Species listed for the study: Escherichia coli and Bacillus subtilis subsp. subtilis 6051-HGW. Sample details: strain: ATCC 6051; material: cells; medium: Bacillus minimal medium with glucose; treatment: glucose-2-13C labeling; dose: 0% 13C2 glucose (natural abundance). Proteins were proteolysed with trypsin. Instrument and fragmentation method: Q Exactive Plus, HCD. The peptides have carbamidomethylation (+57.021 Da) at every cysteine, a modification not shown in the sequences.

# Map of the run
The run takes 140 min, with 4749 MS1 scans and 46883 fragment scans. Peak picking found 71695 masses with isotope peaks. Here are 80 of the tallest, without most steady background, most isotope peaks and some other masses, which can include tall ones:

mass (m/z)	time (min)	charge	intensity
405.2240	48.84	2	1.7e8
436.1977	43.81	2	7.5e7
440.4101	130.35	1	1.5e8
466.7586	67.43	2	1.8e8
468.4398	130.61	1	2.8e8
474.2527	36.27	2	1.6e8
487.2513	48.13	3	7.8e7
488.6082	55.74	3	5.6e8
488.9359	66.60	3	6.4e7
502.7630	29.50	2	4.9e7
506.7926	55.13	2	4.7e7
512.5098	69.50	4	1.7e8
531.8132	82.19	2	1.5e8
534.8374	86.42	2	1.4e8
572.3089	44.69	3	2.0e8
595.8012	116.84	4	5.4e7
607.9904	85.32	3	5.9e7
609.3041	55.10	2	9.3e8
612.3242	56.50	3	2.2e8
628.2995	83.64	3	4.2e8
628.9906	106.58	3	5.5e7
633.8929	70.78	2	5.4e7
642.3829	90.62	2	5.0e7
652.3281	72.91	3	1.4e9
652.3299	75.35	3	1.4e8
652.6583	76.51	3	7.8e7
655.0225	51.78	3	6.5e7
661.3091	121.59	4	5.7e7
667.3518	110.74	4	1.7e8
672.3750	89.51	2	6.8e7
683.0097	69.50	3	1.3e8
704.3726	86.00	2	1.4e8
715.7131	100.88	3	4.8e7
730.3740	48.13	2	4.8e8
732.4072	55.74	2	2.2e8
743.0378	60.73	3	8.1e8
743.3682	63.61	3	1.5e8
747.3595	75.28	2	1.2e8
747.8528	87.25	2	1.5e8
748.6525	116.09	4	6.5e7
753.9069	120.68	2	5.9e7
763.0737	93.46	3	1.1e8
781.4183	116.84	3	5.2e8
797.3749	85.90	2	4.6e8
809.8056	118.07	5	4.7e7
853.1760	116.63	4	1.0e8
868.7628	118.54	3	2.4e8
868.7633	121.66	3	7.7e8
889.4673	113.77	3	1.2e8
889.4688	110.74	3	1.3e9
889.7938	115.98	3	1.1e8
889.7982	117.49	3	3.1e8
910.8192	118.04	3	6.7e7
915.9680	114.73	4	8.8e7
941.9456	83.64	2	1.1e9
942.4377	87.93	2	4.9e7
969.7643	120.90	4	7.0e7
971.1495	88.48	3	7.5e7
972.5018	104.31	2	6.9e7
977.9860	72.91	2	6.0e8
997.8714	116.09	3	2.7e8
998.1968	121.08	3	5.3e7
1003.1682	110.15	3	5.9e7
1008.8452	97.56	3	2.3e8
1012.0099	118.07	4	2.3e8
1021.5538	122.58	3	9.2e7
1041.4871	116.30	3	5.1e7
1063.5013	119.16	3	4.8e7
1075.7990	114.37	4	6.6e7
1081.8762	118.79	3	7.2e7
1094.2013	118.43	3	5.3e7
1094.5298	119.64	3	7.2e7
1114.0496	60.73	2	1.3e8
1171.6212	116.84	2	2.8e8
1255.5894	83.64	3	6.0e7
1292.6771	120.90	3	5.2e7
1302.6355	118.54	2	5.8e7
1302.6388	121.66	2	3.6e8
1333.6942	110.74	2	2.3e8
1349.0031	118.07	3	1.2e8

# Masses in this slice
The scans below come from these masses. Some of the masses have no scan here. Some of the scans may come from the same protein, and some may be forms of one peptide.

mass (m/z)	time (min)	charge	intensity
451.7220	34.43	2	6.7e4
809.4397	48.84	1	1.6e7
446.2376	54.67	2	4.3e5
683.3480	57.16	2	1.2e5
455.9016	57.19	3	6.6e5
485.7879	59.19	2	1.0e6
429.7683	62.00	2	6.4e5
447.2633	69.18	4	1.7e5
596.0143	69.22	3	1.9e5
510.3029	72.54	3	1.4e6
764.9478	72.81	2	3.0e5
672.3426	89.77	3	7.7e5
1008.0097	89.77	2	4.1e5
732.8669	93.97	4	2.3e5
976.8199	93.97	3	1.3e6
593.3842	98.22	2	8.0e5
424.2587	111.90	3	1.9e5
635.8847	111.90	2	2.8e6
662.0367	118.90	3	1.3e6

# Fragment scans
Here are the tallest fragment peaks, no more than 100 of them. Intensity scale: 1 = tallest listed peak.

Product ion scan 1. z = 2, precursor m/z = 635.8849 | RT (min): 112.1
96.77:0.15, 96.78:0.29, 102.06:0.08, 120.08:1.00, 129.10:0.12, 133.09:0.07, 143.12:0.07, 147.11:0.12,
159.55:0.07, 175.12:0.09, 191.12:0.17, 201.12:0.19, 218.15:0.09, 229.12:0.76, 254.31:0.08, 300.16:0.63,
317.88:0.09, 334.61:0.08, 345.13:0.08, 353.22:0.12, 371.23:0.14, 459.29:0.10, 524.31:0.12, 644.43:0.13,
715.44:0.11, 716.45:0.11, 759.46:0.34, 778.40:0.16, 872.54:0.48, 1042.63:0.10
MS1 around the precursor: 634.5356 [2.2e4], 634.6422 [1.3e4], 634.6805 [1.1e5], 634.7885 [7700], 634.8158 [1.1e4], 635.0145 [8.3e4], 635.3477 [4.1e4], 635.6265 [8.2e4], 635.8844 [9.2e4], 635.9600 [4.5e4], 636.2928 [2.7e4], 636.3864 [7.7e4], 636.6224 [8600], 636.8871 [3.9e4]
Explained peaks:
  147.11 y1
  218.15 y2
  644.43 y6
  759.46 y7
  872.54 y8
  229.12 b2
  300.16 b3
  129.10 y1-18
  371.23 y7-18(2+)
  201.12 a2
Ranking:
- LDAVLDILSIAK | 0.50
- LDAVLDIISIAK | 0.50
Mass alone cannot separate the I and L versions.
From: 5-methyltetrahydropteroyltriglutamate--homocysteine methyltransferase (metE, P80877)

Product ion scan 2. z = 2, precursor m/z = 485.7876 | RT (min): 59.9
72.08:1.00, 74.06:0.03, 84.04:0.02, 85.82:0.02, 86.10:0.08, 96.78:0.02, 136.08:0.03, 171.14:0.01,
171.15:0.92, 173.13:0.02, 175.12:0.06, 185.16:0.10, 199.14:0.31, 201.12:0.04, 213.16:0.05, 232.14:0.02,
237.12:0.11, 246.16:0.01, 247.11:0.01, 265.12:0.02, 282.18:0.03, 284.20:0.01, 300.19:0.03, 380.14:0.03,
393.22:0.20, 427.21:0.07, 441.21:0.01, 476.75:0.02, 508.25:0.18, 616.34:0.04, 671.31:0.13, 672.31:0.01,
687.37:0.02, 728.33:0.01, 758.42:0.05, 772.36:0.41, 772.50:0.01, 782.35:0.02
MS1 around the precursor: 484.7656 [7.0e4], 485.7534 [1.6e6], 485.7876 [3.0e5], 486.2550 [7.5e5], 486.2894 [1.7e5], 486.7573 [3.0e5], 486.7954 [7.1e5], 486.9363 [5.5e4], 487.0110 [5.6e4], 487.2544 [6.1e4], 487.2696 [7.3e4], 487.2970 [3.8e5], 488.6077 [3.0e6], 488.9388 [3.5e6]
Explained peaks:
  175.12 y1
  232.14 y2
  616.34 y6
  687.37 y7
  758.42 y8
  213.16 b2
  284.20 b3
  185.16 a2
  72.08 V immonium
  86.10 L/I immonium
Ranking:
- VLAAGVIDGR | 0.99
From: 5-methyltetrahydropteroyltriglutamate--homocysteine methyltransferase (metE, P80877)
Probably mixed in: VVTYDFAR [z=2] - b2 199.14, y2 246.16, b3 300.19, y3 393.22, y4 508.25, y5 671.31, y6 772.36

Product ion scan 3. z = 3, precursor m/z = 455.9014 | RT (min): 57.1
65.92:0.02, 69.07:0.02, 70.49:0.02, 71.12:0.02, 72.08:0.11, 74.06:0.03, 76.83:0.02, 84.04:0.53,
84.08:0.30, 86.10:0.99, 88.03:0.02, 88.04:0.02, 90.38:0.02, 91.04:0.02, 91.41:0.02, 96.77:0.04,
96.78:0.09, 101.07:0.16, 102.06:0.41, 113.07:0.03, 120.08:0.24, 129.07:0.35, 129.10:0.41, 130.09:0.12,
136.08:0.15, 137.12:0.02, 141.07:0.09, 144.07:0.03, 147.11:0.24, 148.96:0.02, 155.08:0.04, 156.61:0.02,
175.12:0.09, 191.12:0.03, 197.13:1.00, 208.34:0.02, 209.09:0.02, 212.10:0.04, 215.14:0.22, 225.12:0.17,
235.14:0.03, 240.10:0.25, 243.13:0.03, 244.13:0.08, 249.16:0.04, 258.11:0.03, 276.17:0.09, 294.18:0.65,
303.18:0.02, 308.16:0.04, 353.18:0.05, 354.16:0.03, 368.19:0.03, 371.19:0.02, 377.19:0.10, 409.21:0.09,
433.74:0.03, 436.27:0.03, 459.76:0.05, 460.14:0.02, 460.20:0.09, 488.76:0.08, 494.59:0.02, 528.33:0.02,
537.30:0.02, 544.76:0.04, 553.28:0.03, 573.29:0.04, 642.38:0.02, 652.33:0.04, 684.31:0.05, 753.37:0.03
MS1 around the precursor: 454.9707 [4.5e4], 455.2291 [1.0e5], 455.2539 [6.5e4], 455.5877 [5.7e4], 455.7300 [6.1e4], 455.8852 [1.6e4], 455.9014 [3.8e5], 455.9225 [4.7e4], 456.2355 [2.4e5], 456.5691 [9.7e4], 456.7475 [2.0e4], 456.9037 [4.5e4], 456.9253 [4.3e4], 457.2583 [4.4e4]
Explained peaks:
  147.11 y1
  74.06 y1(2+)
  294.18 y2
  409.21 y3
  537.30 y4
  652.33 y5
  753.37 y6
  377.19 y6(2+)
  433.74 y7(2+)
  243.13 b2
  129.10 y1-18
  130.09 y1-17
  276.17 y2-18
  368.19 y6-18(2+)
  488.76 y8-18(2+)
  553.28 y9-18(2+)
  225.12 b2-18
  354.16 b3-18
  102.06 a1
  215.14 a2
  240.10 internal EQ-18
  244.13 internal DK
  258.11 internal EQ
  353.18 internal LEQ-18
  371.19 internal LEQ
  460.20 internal TDKD
  84.04 E-18 immonium
  84.08 K-17 immonium
  86.10 L/I immonium
  88.04 D immonium
  101.07 Q immonium
  120.08 F immonium
Ranking:
- ELEQLTDKDFK | 0.99
From: 5-methyltetrahydropteroyltriglutamate--homocysteine methyltransferase (metE, P80877)

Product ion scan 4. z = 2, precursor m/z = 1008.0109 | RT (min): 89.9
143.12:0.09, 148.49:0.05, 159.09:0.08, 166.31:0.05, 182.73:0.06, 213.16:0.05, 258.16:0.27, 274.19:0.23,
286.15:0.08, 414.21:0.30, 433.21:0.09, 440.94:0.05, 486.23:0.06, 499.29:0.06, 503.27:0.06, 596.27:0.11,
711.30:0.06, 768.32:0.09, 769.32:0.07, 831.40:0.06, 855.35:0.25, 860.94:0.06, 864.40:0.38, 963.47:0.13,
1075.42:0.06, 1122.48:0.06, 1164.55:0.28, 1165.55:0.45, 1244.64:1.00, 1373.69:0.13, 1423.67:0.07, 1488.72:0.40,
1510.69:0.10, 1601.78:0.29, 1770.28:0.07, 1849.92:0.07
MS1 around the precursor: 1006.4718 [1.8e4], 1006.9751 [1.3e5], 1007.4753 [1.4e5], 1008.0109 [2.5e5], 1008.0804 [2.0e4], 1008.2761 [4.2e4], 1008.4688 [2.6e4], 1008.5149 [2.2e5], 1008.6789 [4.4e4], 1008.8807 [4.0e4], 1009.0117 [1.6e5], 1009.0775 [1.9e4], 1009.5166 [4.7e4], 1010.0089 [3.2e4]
Explained peaks:
  274.19 y2
  864.40 y8
  963.47 y9
  1244.64 y12
  1373.69 y13
  1488.72 y14
  1601.78 y15
  286.15 b2
  414.21 b3
  258.16 a2
  213.16 internal LV
  159.09 W immonium
Ranking:
- WVQIDEPALVTASSEDVR | 0.90
From: 5-methyltetrahydropteroyltriglutamate--homocysteine methyltransferase (metE, P80877)

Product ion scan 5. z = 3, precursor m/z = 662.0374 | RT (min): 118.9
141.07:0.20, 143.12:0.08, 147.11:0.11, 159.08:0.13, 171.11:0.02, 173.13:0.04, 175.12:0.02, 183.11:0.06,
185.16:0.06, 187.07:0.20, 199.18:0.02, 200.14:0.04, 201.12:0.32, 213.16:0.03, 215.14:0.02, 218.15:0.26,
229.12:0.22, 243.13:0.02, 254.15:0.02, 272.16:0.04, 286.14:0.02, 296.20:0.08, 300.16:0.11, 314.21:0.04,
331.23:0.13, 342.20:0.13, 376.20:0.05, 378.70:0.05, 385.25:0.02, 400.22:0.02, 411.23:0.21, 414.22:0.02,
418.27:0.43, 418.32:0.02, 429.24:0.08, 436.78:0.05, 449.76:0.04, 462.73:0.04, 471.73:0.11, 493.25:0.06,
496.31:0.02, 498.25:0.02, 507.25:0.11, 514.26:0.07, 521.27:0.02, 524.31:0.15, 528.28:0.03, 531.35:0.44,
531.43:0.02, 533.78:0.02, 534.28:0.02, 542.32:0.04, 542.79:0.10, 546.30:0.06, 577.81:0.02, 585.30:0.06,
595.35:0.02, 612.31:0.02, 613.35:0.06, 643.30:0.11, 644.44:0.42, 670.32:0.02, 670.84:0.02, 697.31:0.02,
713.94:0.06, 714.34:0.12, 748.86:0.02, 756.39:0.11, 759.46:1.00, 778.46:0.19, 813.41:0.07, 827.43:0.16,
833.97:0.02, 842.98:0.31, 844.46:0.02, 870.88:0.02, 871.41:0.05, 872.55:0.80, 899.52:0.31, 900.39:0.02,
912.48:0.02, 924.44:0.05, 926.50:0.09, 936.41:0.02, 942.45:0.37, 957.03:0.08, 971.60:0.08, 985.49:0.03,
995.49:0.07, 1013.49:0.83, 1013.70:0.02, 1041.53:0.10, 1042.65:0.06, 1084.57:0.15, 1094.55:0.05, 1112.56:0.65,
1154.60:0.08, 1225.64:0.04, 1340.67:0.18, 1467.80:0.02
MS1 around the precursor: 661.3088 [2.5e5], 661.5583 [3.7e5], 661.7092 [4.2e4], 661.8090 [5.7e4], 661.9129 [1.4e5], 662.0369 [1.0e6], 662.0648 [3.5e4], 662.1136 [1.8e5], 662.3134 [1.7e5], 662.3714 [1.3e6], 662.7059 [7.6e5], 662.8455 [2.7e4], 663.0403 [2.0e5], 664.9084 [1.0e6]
Explained peaks:
  147.11 y1
  218.15 y2
  331.23 y3
  418.27 y4
  531.35 y5
  644.44 y6
  759.46 y7
  872.55 y8
  436.78 y8(2+)
  1042.65 y10
  713.94 y13(2+)
  778.46 y14(2+)
  842.98 y15(2+)
  899.52 y16(2+)
  957.03 y17(2+)
  187.07 b2
  300.16 b3
  714.34 b6
  827.43 b7
  414.22 b7(2+)
  942.45 b8
  471.73 b8(2+)
  1013.49 b9
  507.25 b9(2+)
  1112.56 b10
  1225.64 b11
  1340.67 b12
  670.84 b12(2+)
  200.14 y2-18
  201.12 y2-17
  314.21 y3-17
  833.97 y15-18(2+)
  697.31 b6-17
  924.44 b8-18
  462.73 b8-18(2+)
  995.49 b9-18
  498.25 b9-18(2+)
  1094.55 b10-18
  159.08 a2
  272.16 a3
  985.49 a9
  1084.57 a10
  143.12 internal AV-28
  171.11 internal AV
  185.16 internal VL-28
  213.16 internal VL
  215.14 internal LE-28
  229.12 internal DL
  243.13 internal LE
  286.14 internal DAV
  342.20 internal LDI
  385.25 internal LSIA
  514.26 internal ERLD
  528.28 internal LEER
Ranking:
- ADLEERLDAVLDILSIAK | 0.50
- ADLEERLDAVLDIISIAK | 0.50
Mass alone cannot separate the I and L versions.
From: 5-methyltetrahydropteroyltriglutamate--homocysteine methyltransferase (metE, P80877)

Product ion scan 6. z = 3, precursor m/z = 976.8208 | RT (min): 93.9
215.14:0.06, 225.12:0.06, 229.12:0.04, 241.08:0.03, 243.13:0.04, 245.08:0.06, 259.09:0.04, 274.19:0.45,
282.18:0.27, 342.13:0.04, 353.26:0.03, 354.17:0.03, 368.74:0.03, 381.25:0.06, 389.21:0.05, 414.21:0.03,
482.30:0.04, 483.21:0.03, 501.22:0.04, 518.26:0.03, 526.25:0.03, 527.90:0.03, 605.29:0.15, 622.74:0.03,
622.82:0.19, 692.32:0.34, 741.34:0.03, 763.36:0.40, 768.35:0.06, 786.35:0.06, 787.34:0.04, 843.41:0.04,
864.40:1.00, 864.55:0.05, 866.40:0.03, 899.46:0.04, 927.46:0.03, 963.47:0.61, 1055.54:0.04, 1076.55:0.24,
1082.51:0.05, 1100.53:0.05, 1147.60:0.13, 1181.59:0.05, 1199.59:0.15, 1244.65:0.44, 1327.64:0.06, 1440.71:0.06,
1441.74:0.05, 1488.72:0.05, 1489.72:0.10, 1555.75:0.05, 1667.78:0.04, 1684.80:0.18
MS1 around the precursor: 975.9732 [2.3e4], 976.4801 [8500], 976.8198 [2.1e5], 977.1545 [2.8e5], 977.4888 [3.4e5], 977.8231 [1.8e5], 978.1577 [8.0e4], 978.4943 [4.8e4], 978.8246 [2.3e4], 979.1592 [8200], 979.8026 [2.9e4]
Against scan 4, this peptide measures about 913.43 Da heavier. The peaks in common include scan 4's y2, y8, y9, y12 and y14. Moved by the same mass: scan 4's b2 to 1199.59 (b10 here), b3 to 1327.64 (b11 here).
Explained peaks:
  274.19 y2
  389.21 y3
  518.26 y4
  605.29 y5
  692.32 y6
  763.36 y7
  864.40 y8
  963.47 y9
  1076.55 y10
  1147.60 y11
  1244.65 y12
  622.82 y12(2+)
  1488.72 y14
  243.13 b2
  501.22 b4
  786.35 b7
  1100.53 b9
  1199.59 b10
  1327.64 b11
  1555.75 b13
  1684.80 b14
  225.12 b2-18
  354.17 b3-18
  483.21 b4-18
  768.35 b7-18
  1082.51 b9-18
  1181.59 b10-18
  1667.78 b14-17
  215.14 a2
  229.12 internal ID
  241.08 internal EE-18
  245.08 internal DE
  259.09 internal EE
  282.18 internal PAL
  342.13 internal DEP
  381.25 internal PALV
  414.21 internal WVQ
  482.30 internal PALVT
Ranking:
- ELEEEGVKWVQIDEPALVTASSEDVR | 0.99
From: 5-methyltetrahydropteroyltriglutamate--homocysteine methyltransferase (metE, P80877)

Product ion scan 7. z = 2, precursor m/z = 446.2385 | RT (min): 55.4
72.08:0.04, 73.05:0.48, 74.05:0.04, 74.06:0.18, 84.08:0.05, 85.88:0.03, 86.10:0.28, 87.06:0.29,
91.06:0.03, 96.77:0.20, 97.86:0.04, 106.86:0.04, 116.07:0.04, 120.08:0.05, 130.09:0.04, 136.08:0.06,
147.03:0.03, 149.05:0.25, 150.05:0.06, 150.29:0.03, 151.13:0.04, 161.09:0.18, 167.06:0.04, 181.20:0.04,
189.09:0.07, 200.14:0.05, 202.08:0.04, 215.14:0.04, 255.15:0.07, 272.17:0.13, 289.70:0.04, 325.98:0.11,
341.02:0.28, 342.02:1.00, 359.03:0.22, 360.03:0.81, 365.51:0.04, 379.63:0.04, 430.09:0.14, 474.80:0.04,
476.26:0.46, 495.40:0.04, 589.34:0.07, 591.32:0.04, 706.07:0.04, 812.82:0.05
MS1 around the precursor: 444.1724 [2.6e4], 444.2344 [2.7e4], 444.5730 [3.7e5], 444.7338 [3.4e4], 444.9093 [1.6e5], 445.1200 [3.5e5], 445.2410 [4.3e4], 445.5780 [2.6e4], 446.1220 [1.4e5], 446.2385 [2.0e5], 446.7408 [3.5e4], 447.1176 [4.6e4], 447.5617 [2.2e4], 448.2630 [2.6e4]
Explained peaks:
  272.17 y2
  476.26 y4
  589.34 y5
  189.09 b2
  255.15 y2-17
  74.06 a1
  161.09 a2
  86.10 L/I immonium
  87.06 N immonium
  120.08 F immonium
Ranking:
- TSNLGFPR | 0.99
From: 5-methyltetrahydropteroyltriglutamate--homocysteine methyltransferase (metE, P80877)

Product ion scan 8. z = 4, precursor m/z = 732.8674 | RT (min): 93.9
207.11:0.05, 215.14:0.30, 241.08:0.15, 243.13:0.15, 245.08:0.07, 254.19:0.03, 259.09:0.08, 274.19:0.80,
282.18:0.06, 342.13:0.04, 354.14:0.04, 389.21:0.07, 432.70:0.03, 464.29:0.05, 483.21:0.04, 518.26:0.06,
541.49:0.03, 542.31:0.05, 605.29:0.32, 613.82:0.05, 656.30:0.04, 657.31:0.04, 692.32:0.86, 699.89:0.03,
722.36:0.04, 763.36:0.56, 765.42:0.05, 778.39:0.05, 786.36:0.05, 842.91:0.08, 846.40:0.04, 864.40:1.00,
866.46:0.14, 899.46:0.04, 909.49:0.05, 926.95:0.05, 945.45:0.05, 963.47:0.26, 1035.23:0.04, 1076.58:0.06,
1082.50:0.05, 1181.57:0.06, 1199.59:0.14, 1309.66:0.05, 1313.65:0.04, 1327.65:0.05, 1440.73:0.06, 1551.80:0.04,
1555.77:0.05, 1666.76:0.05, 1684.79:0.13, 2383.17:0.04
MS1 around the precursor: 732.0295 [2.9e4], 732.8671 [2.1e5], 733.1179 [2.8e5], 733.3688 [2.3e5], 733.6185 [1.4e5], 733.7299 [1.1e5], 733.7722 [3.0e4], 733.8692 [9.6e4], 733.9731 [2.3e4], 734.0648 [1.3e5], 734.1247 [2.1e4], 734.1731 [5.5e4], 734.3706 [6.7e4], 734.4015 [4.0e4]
Same neutral mass as scan 6, in a different charge state and at about the same time. Recurring here: that scan's y2, y3, y4, y5, y6, y7, y8 and y9.
Explained peaks:
  274.19 y2
  389.21 y3
  518.26 y4
  605.29 y5
  692.32 y6
  763.36 y7
  864.40 y8
  432.70 y8(2+)
  963.47 y9
  243.13 b2
  786.36 b7
  1199.59 b10
  1327.65 b11
  1440.73 b12
  1555.77 b13
  778.39 b13(2+)
  1684.79 b14
  842.91 b14(2+)
  926.95 b16(2+)
  846.40 y8-18
  945.45 y9-18
  613.82 y12-18(2+)
  483.21 b4-18
  1082.50 b9-18
  1181.57 b10-18
  1309.66 b11-18
  215.14 a2
  241.08 internal EE-18
  245.08 internal DE
  259.09 internal EE
  282.18 internal PAL
  342.13 internal DEP
  542.31 internal KWVQ
Ranking:
- ELEEEGVKWVQIDEPALVTASSEDVR | 0.99
From: 5-methyltetrahydropteroyltriglutamate--homocysteine methyltransferase (metE, P80877)

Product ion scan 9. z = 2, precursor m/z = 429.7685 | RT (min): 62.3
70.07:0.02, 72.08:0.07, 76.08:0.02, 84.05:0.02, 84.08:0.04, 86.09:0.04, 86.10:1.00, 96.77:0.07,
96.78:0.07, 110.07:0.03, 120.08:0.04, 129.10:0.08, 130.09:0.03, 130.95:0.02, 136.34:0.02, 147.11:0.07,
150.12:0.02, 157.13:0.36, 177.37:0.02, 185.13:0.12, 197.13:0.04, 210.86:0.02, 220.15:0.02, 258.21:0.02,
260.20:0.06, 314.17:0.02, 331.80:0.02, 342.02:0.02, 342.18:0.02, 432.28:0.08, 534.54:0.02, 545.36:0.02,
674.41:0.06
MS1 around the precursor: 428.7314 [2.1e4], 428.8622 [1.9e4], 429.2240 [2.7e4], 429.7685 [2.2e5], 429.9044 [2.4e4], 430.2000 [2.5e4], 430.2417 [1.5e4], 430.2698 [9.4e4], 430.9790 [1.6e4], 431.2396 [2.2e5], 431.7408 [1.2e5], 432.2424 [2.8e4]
Explained peaks:
  147.11 y1
  260.20 y2
  432.28 y4
  545.36 y5
  674.41 y6
  185.13 b2
  314.17 b3
  129.10 y1-18
  130.09 y1-17
  157.13 a2
  84.05 E-18 immonium
  84.08 K-17 immonium
  86.10 L/I immonium
Ranking:
- LAELTALK | 0.99
From: 5-methyltetrahydropteroyltriglutamate--homocysteine methyltransferase (metE, P80877)

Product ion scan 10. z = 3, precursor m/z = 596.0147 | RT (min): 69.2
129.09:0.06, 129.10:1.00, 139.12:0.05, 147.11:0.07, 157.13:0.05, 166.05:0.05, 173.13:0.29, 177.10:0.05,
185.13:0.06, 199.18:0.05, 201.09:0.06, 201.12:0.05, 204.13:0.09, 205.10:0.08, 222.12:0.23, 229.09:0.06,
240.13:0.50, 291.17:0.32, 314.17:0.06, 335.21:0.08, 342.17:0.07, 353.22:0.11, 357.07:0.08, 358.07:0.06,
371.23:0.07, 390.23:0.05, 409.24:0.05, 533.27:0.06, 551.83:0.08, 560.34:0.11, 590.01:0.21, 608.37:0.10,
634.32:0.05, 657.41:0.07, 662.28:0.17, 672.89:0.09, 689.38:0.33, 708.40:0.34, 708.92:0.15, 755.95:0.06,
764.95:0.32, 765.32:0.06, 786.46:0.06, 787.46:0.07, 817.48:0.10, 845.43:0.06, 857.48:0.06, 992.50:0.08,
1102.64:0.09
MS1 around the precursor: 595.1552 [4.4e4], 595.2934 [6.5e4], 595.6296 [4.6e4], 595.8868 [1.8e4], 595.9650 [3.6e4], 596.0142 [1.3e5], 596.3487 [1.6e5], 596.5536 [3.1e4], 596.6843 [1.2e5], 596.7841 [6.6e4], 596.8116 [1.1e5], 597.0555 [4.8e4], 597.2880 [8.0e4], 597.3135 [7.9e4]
Explained peaks:
  147.11 y1
  204.13 y2
  291.17 y3
  390.23 y4
  560.34 y6
  689.38 y7
  817.48 y8
  409.24 y8(2+)
  1102.64 y11
  551.83 y11(2+)
  608.37 y12(2+)
  672.89 y13(2+)
  708.40 y14(2+)
  764.95 y15(2+)
  371.23 b3
  129.10 y1-18
  755.95 y15-18(2+)
  240.13 b2-18
  353.22 b3-18
  590.01 parent-18(3+)
  157.13 internal LA-28
  185.13 internal LA
  201.09 internal AE
  314.17 internal LAE
Ranking:
- EKLAELTALKEGLVSGK | 0.99
From: 5-methyltetrahydropteroyltriglutamate--homocysteine methyltransferase (metE, P80877)

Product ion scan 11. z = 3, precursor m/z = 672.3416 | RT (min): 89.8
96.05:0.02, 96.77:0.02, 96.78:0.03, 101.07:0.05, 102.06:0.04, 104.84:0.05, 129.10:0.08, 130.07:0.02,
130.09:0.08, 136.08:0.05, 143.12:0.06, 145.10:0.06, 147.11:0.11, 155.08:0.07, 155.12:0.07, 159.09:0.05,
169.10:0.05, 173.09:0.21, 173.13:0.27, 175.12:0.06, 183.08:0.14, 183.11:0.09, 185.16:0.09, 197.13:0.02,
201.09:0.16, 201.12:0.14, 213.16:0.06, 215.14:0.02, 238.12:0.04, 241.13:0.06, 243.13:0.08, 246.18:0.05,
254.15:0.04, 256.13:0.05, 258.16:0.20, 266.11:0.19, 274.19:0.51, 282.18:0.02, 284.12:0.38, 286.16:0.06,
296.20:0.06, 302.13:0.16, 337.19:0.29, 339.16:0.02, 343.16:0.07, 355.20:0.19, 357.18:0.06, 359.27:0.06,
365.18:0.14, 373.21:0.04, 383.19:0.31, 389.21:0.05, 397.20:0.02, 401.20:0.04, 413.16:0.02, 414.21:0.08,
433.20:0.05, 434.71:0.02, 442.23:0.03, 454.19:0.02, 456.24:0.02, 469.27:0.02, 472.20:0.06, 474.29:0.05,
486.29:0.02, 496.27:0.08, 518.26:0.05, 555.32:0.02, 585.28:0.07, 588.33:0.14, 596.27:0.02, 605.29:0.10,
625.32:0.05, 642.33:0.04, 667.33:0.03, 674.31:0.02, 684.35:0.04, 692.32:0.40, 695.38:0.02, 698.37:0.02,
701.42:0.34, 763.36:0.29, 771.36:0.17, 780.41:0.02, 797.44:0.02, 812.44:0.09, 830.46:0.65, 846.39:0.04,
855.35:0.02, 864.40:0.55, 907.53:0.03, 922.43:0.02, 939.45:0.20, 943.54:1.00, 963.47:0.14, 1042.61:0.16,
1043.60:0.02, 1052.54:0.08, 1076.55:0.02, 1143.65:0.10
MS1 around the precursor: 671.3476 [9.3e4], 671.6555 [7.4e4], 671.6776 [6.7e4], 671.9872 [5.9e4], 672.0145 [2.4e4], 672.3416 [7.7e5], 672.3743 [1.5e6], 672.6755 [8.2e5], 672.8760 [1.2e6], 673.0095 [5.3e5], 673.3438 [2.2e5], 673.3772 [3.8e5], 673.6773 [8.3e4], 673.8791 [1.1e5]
The same neutral mass as scan 4, at another charge and at about the same time. The peaks in common include scan 4's b2, b3, y2, y8 and y9.
Explained peaks:
  175.12 y1
  274.19 y2
  389.21 y3
  518.26 y4
  605.29 y5
  692.32 y6
  763.36 y7
  864.40 y8
  963.47 y9
  1076.55 y10
  286.16 b2
  414.21 b3
  642.33 b5
  771.36 b6
  939.45 b8
  1052.54 b9
  674.31 y6-18
  846.39 y8-18
  922.43 b8-17
  258.16 a2
  282.18 internal PAL
  357.18 internal QID
  413.16 internal DEPA
  456.24 internal VQID
  101.07 Q immonium
  102.06 E immonium
  159.09 W immonium
Ranking:
- WVQIDEPALVTASSEDVR | 0.99
From: 5-methyltetrahydropteroyltriglutamate--homocysteine methyltransferase (metE, P80877)
Probably mixed in: EATVLELNDLVK [z=2] - y1 147.11, b2 201.09, y2 246.18, b3 302.13, y3 359.27, b4 401.20, y4 474.29, y5 588.33, y6 701.42, y7 830.46, y8 943.54, y9 1042.61, y10 1143.65

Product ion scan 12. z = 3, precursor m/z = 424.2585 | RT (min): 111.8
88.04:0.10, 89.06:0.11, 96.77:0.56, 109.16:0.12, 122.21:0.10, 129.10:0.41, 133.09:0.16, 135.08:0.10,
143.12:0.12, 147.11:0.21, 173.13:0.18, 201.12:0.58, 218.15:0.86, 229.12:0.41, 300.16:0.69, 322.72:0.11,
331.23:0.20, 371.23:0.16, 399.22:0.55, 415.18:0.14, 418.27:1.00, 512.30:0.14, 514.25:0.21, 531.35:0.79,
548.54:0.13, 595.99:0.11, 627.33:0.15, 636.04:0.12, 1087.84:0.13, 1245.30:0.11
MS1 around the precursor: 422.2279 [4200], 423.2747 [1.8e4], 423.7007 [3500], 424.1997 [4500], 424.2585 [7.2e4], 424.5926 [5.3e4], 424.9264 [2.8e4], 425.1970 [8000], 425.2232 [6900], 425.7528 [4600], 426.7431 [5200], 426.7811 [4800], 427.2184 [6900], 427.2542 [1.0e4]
Explained peaks:
  147.11 y1
  218.15 y2
  331.23 y3
  418.27 y4
  531.35 y5
  322.72 y6(2+)
  229.12 b2
  300.16 b3
  399.22 b4
  512.30 b5
  627.33 b6
  129.10 y1-18
  371.23 y7-18(2+)
  201.12 a2
  88.04 D immonium
Ranking:
- LDAVLDILSIAK | 0.50
- LDAVLDIISIAK | 0.50
Mass alone cannot separate the I and L versions.
From: 5-methyltetrahydropteroyltriglutamate--homocysteine methyltransferase (metE, P80877)

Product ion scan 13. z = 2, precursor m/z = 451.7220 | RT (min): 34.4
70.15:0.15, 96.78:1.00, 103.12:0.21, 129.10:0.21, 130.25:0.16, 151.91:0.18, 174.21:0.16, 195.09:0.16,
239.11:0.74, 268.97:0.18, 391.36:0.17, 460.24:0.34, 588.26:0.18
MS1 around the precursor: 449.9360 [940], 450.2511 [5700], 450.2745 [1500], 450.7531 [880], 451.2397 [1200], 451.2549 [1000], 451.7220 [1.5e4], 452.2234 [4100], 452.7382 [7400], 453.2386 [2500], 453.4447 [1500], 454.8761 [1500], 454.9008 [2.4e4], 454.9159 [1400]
Explained peaks:
  460.24 y4
  239.11 b2
  129.10 y1-18
Ranking:
- THGFPTDK | 0.90
From: 5-methyltetrahydropteroyltriglutamate--homocysteine methyltransferase (metE, P80877)

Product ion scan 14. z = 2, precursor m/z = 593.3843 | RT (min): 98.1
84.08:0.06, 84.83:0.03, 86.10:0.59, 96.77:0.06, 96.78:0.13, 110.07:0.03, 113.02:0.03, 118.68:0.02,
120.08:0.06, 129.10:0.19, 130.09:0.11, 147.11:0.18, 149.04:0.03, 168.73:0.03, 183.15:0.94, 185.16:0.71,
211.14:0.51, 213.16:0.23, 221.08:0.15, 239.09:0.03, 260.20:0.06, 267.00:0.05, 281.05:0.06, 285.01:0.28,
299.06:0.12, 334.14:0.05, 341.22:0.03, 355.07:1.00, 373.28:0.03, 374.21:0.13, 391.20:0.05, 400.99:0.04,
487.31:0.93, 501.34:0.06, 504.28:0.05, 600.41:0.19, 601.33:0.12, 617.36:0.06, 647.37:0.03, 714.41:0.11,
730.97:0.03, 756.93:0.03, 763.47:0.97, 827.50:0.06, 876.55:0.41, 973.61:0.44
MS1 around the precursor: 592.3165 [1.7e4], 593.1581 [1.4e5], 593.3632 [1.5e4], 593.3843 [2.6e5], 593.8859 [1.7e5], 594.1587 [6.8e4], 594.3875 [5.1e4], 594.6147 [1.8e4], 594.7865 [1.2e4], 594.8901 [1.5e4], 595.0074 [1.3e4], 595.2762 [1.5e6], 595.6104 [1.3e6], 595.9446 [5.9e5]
Explained peaks:
  147.11 y1
  260.20 y2
  373.28 y3
  501.34 y4
  600.41 y5
  763.47 y6
  876.55 y7
  973.61 y8
  487.31 y8(2+)
  213.16 b2
  129.10 y1-18
  130.09 y1-17
  185.16 a2
  183.15 internal PL-28
  211.14 internal PL
  341.22 internal VQL
  374.21 internal PLY
  391.20 internal YVQ
  504.28 internal LYVQ
  601.33 internal PLYVQ
  84.08 K-17 immonium
  86.10 L/I immonium
Ranking:
- LVPLYVQLLK | 0.99
From: 5-methyltetrahydropteroyltriglutamate--homocysteine methyltransferase (metE, P80877)

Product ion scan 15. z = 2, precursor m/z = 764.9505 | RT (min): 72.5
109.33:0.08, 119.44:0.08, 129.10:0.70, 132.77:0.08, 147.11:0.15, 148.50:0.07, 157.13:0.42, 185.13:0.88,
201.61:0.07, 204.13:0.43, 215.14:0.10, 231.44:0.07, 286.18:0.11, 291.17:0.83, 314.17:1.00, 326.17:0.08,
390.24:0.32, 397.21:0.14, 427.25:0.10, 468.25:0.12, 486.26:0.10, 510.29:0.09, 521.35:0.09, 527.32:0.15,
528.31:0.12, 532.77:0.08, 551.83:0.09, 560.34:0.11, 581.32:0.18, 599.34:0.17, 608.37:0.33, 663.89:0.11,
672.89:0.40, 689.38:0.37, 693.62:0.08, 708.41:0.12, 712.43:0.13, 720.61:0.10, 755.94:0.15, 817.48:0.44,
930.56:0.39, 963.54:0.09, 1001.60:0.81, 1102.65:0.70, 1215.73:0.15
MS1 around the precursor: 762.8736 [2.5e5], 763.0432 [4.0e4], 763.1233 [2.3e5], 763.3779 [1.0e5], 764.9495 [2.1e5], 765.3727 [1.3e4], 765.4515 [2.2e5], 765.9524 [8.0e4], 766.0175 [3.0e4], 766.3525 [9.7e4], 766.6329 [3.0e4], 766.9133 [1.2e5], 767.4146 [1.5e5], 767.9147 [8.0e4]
Compared with scan 10, this peptide measures about 257.14 Da lighter. The peaks in common include that scan's y6, y7, y8, y11, y11(2+), y12(2+), y13(2+) and y14(2+).
Explained peaks:
  147.11 y1
  204.13 y2
  291.17 y3
  390.24 y4
  560.34 y6
  689.38 y7
  817.48 y8
  930.56 y9
  1001.60 y10
  1102.65 y11
  551.83 y11(2+)
  1215.73 y12
  608.37 y12(2+)
  672.89 y13(2+)
  708.41 y14(2+)
  185.13 b2
  314.17 b3
  427.25 b4
  528.31 b5
  599.34 b6
  712.43 b7
  129.10 y1-18
  663.89 y13-18(2+)
  510.29 b5-18
  581.32 b6-18
  157.13 a2
  286.18 a3
  755.94 parent-18(2+)
  215.14 internal LT
Ranking:
- LAELTALKEGLVSGK | 0.99
From: 5-methyltetrahydropteroyltriglutamate--homocysteine methyltransferase (metE, P80877)

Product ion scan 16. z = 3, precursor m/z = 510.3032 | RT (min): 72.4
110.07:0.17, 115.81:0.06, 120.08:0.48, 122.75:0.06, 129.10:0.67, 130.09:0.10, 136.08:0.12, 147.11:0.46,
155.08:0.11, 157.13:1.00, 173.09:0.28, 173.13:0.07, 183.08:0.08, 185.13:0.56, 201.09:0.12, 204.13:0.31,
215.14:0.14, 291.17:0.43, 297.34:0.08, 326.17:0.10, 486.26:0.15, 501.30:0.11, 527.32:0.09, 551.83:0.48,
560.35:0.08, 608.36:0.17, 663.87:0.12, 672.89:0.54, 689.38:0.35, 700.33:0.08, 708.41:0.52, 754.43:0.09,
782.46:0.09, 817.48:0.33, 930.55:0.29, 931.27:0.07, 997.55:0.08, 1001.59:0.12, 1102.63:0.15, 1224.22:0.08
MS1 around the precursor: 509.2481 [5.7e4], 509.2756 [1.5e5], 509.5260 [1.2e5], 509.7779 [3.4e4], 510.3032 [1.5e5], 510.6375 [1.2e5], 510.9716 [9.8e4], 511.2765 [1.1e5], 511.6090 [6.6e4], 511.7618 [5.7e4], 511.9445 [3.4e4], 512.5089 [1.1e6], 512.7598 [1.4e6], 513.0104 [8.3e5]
The same neutral mass as scan 15, at another charge and at about the same time. The peaks in common include scan 15's y7, y8, y9, y10, y11(2+), y12(2+), y13(2+) and y14(2+).
Explained peaks:
  147.11 y1
  204.13 y2
  291.17 y3
  689.38 y7
  817.48 y8
  930.55 y9
  1001.59 y10
  501.30 y10(2+)
  551.83 y11(2+)
  608.36 y12(2+)
  672.89 y13(2+)
  708.41 y14(2+)
  185.13 b2
  129.10 y1-18
  130.09 y1-17
  157.13 a2
  155.08 internal TA-18
  173.09 internal TA
  183.08 internal AE-18
  201.09 internal AE
  215.14 internal LT
Ranking:
- LAELTALKEGLVSGK | 0.99
From: 5-methyltetrahydropteroyltriglutamate--homocysteine methyltransferase (metE, P80877)

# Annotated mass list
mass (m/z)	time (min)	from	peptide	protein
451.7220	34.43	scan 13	THGFPTDK	metE
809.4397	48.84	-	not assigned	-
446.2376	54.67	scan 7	TSNLGFPR	metE
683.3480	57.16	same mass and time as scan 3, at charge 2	ELEQLTDKDFK	metE
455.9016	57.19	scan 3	ELEQLTDKDFK	metE
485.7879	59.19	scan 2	VLAAGVIDGR	metE
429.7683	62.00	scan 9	LAELTALK	metE
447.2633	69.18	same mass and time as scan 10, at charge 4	EKLAELTALKEGLVSGK	metE
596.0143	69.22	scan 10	EKLAELTALKEGLVSGK	metE
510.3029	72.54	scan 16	LAELTALKEGLVSGK	metE
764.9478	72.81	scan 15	LAELTALKEGLVSGK	metE
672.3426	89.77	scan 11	WVQIDEPALVTASSEDVR	metE
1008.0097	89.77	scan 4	WVQIDEPALVTASSEDVR	metE
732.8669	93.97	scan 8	ELEEEGVKWVQIDEPALVTASSEDVR	metE
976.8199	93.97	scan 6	ELEEEGVKWVQIDEPALVTASSEDVR	metE
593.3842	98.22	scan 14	LVPLYVQLLK	metE
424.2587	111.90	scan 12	LDAVLDILSIAK (I or L uncertain)	metE
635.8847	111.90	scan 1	LDAVLDILSIAK (I or L uncertain)	metE
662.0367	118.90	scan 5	ADLEERLDAVLDILSIAK (I or L uncertain)	metE

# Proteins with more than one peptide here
- Scans 1, 2, 3, 4, 5, 6, 7, 8, 9, 10, 11, 12, 13, 14, 15 and 16: 12 peptides of 5-methyltetrahydropteroyltriglutamate--homocysteine methyltransferase (metE, P80877). These scans cover residues 6-13, 182-217, 275-292, 297-314, 352-368 and 399-409 of its 762 residues.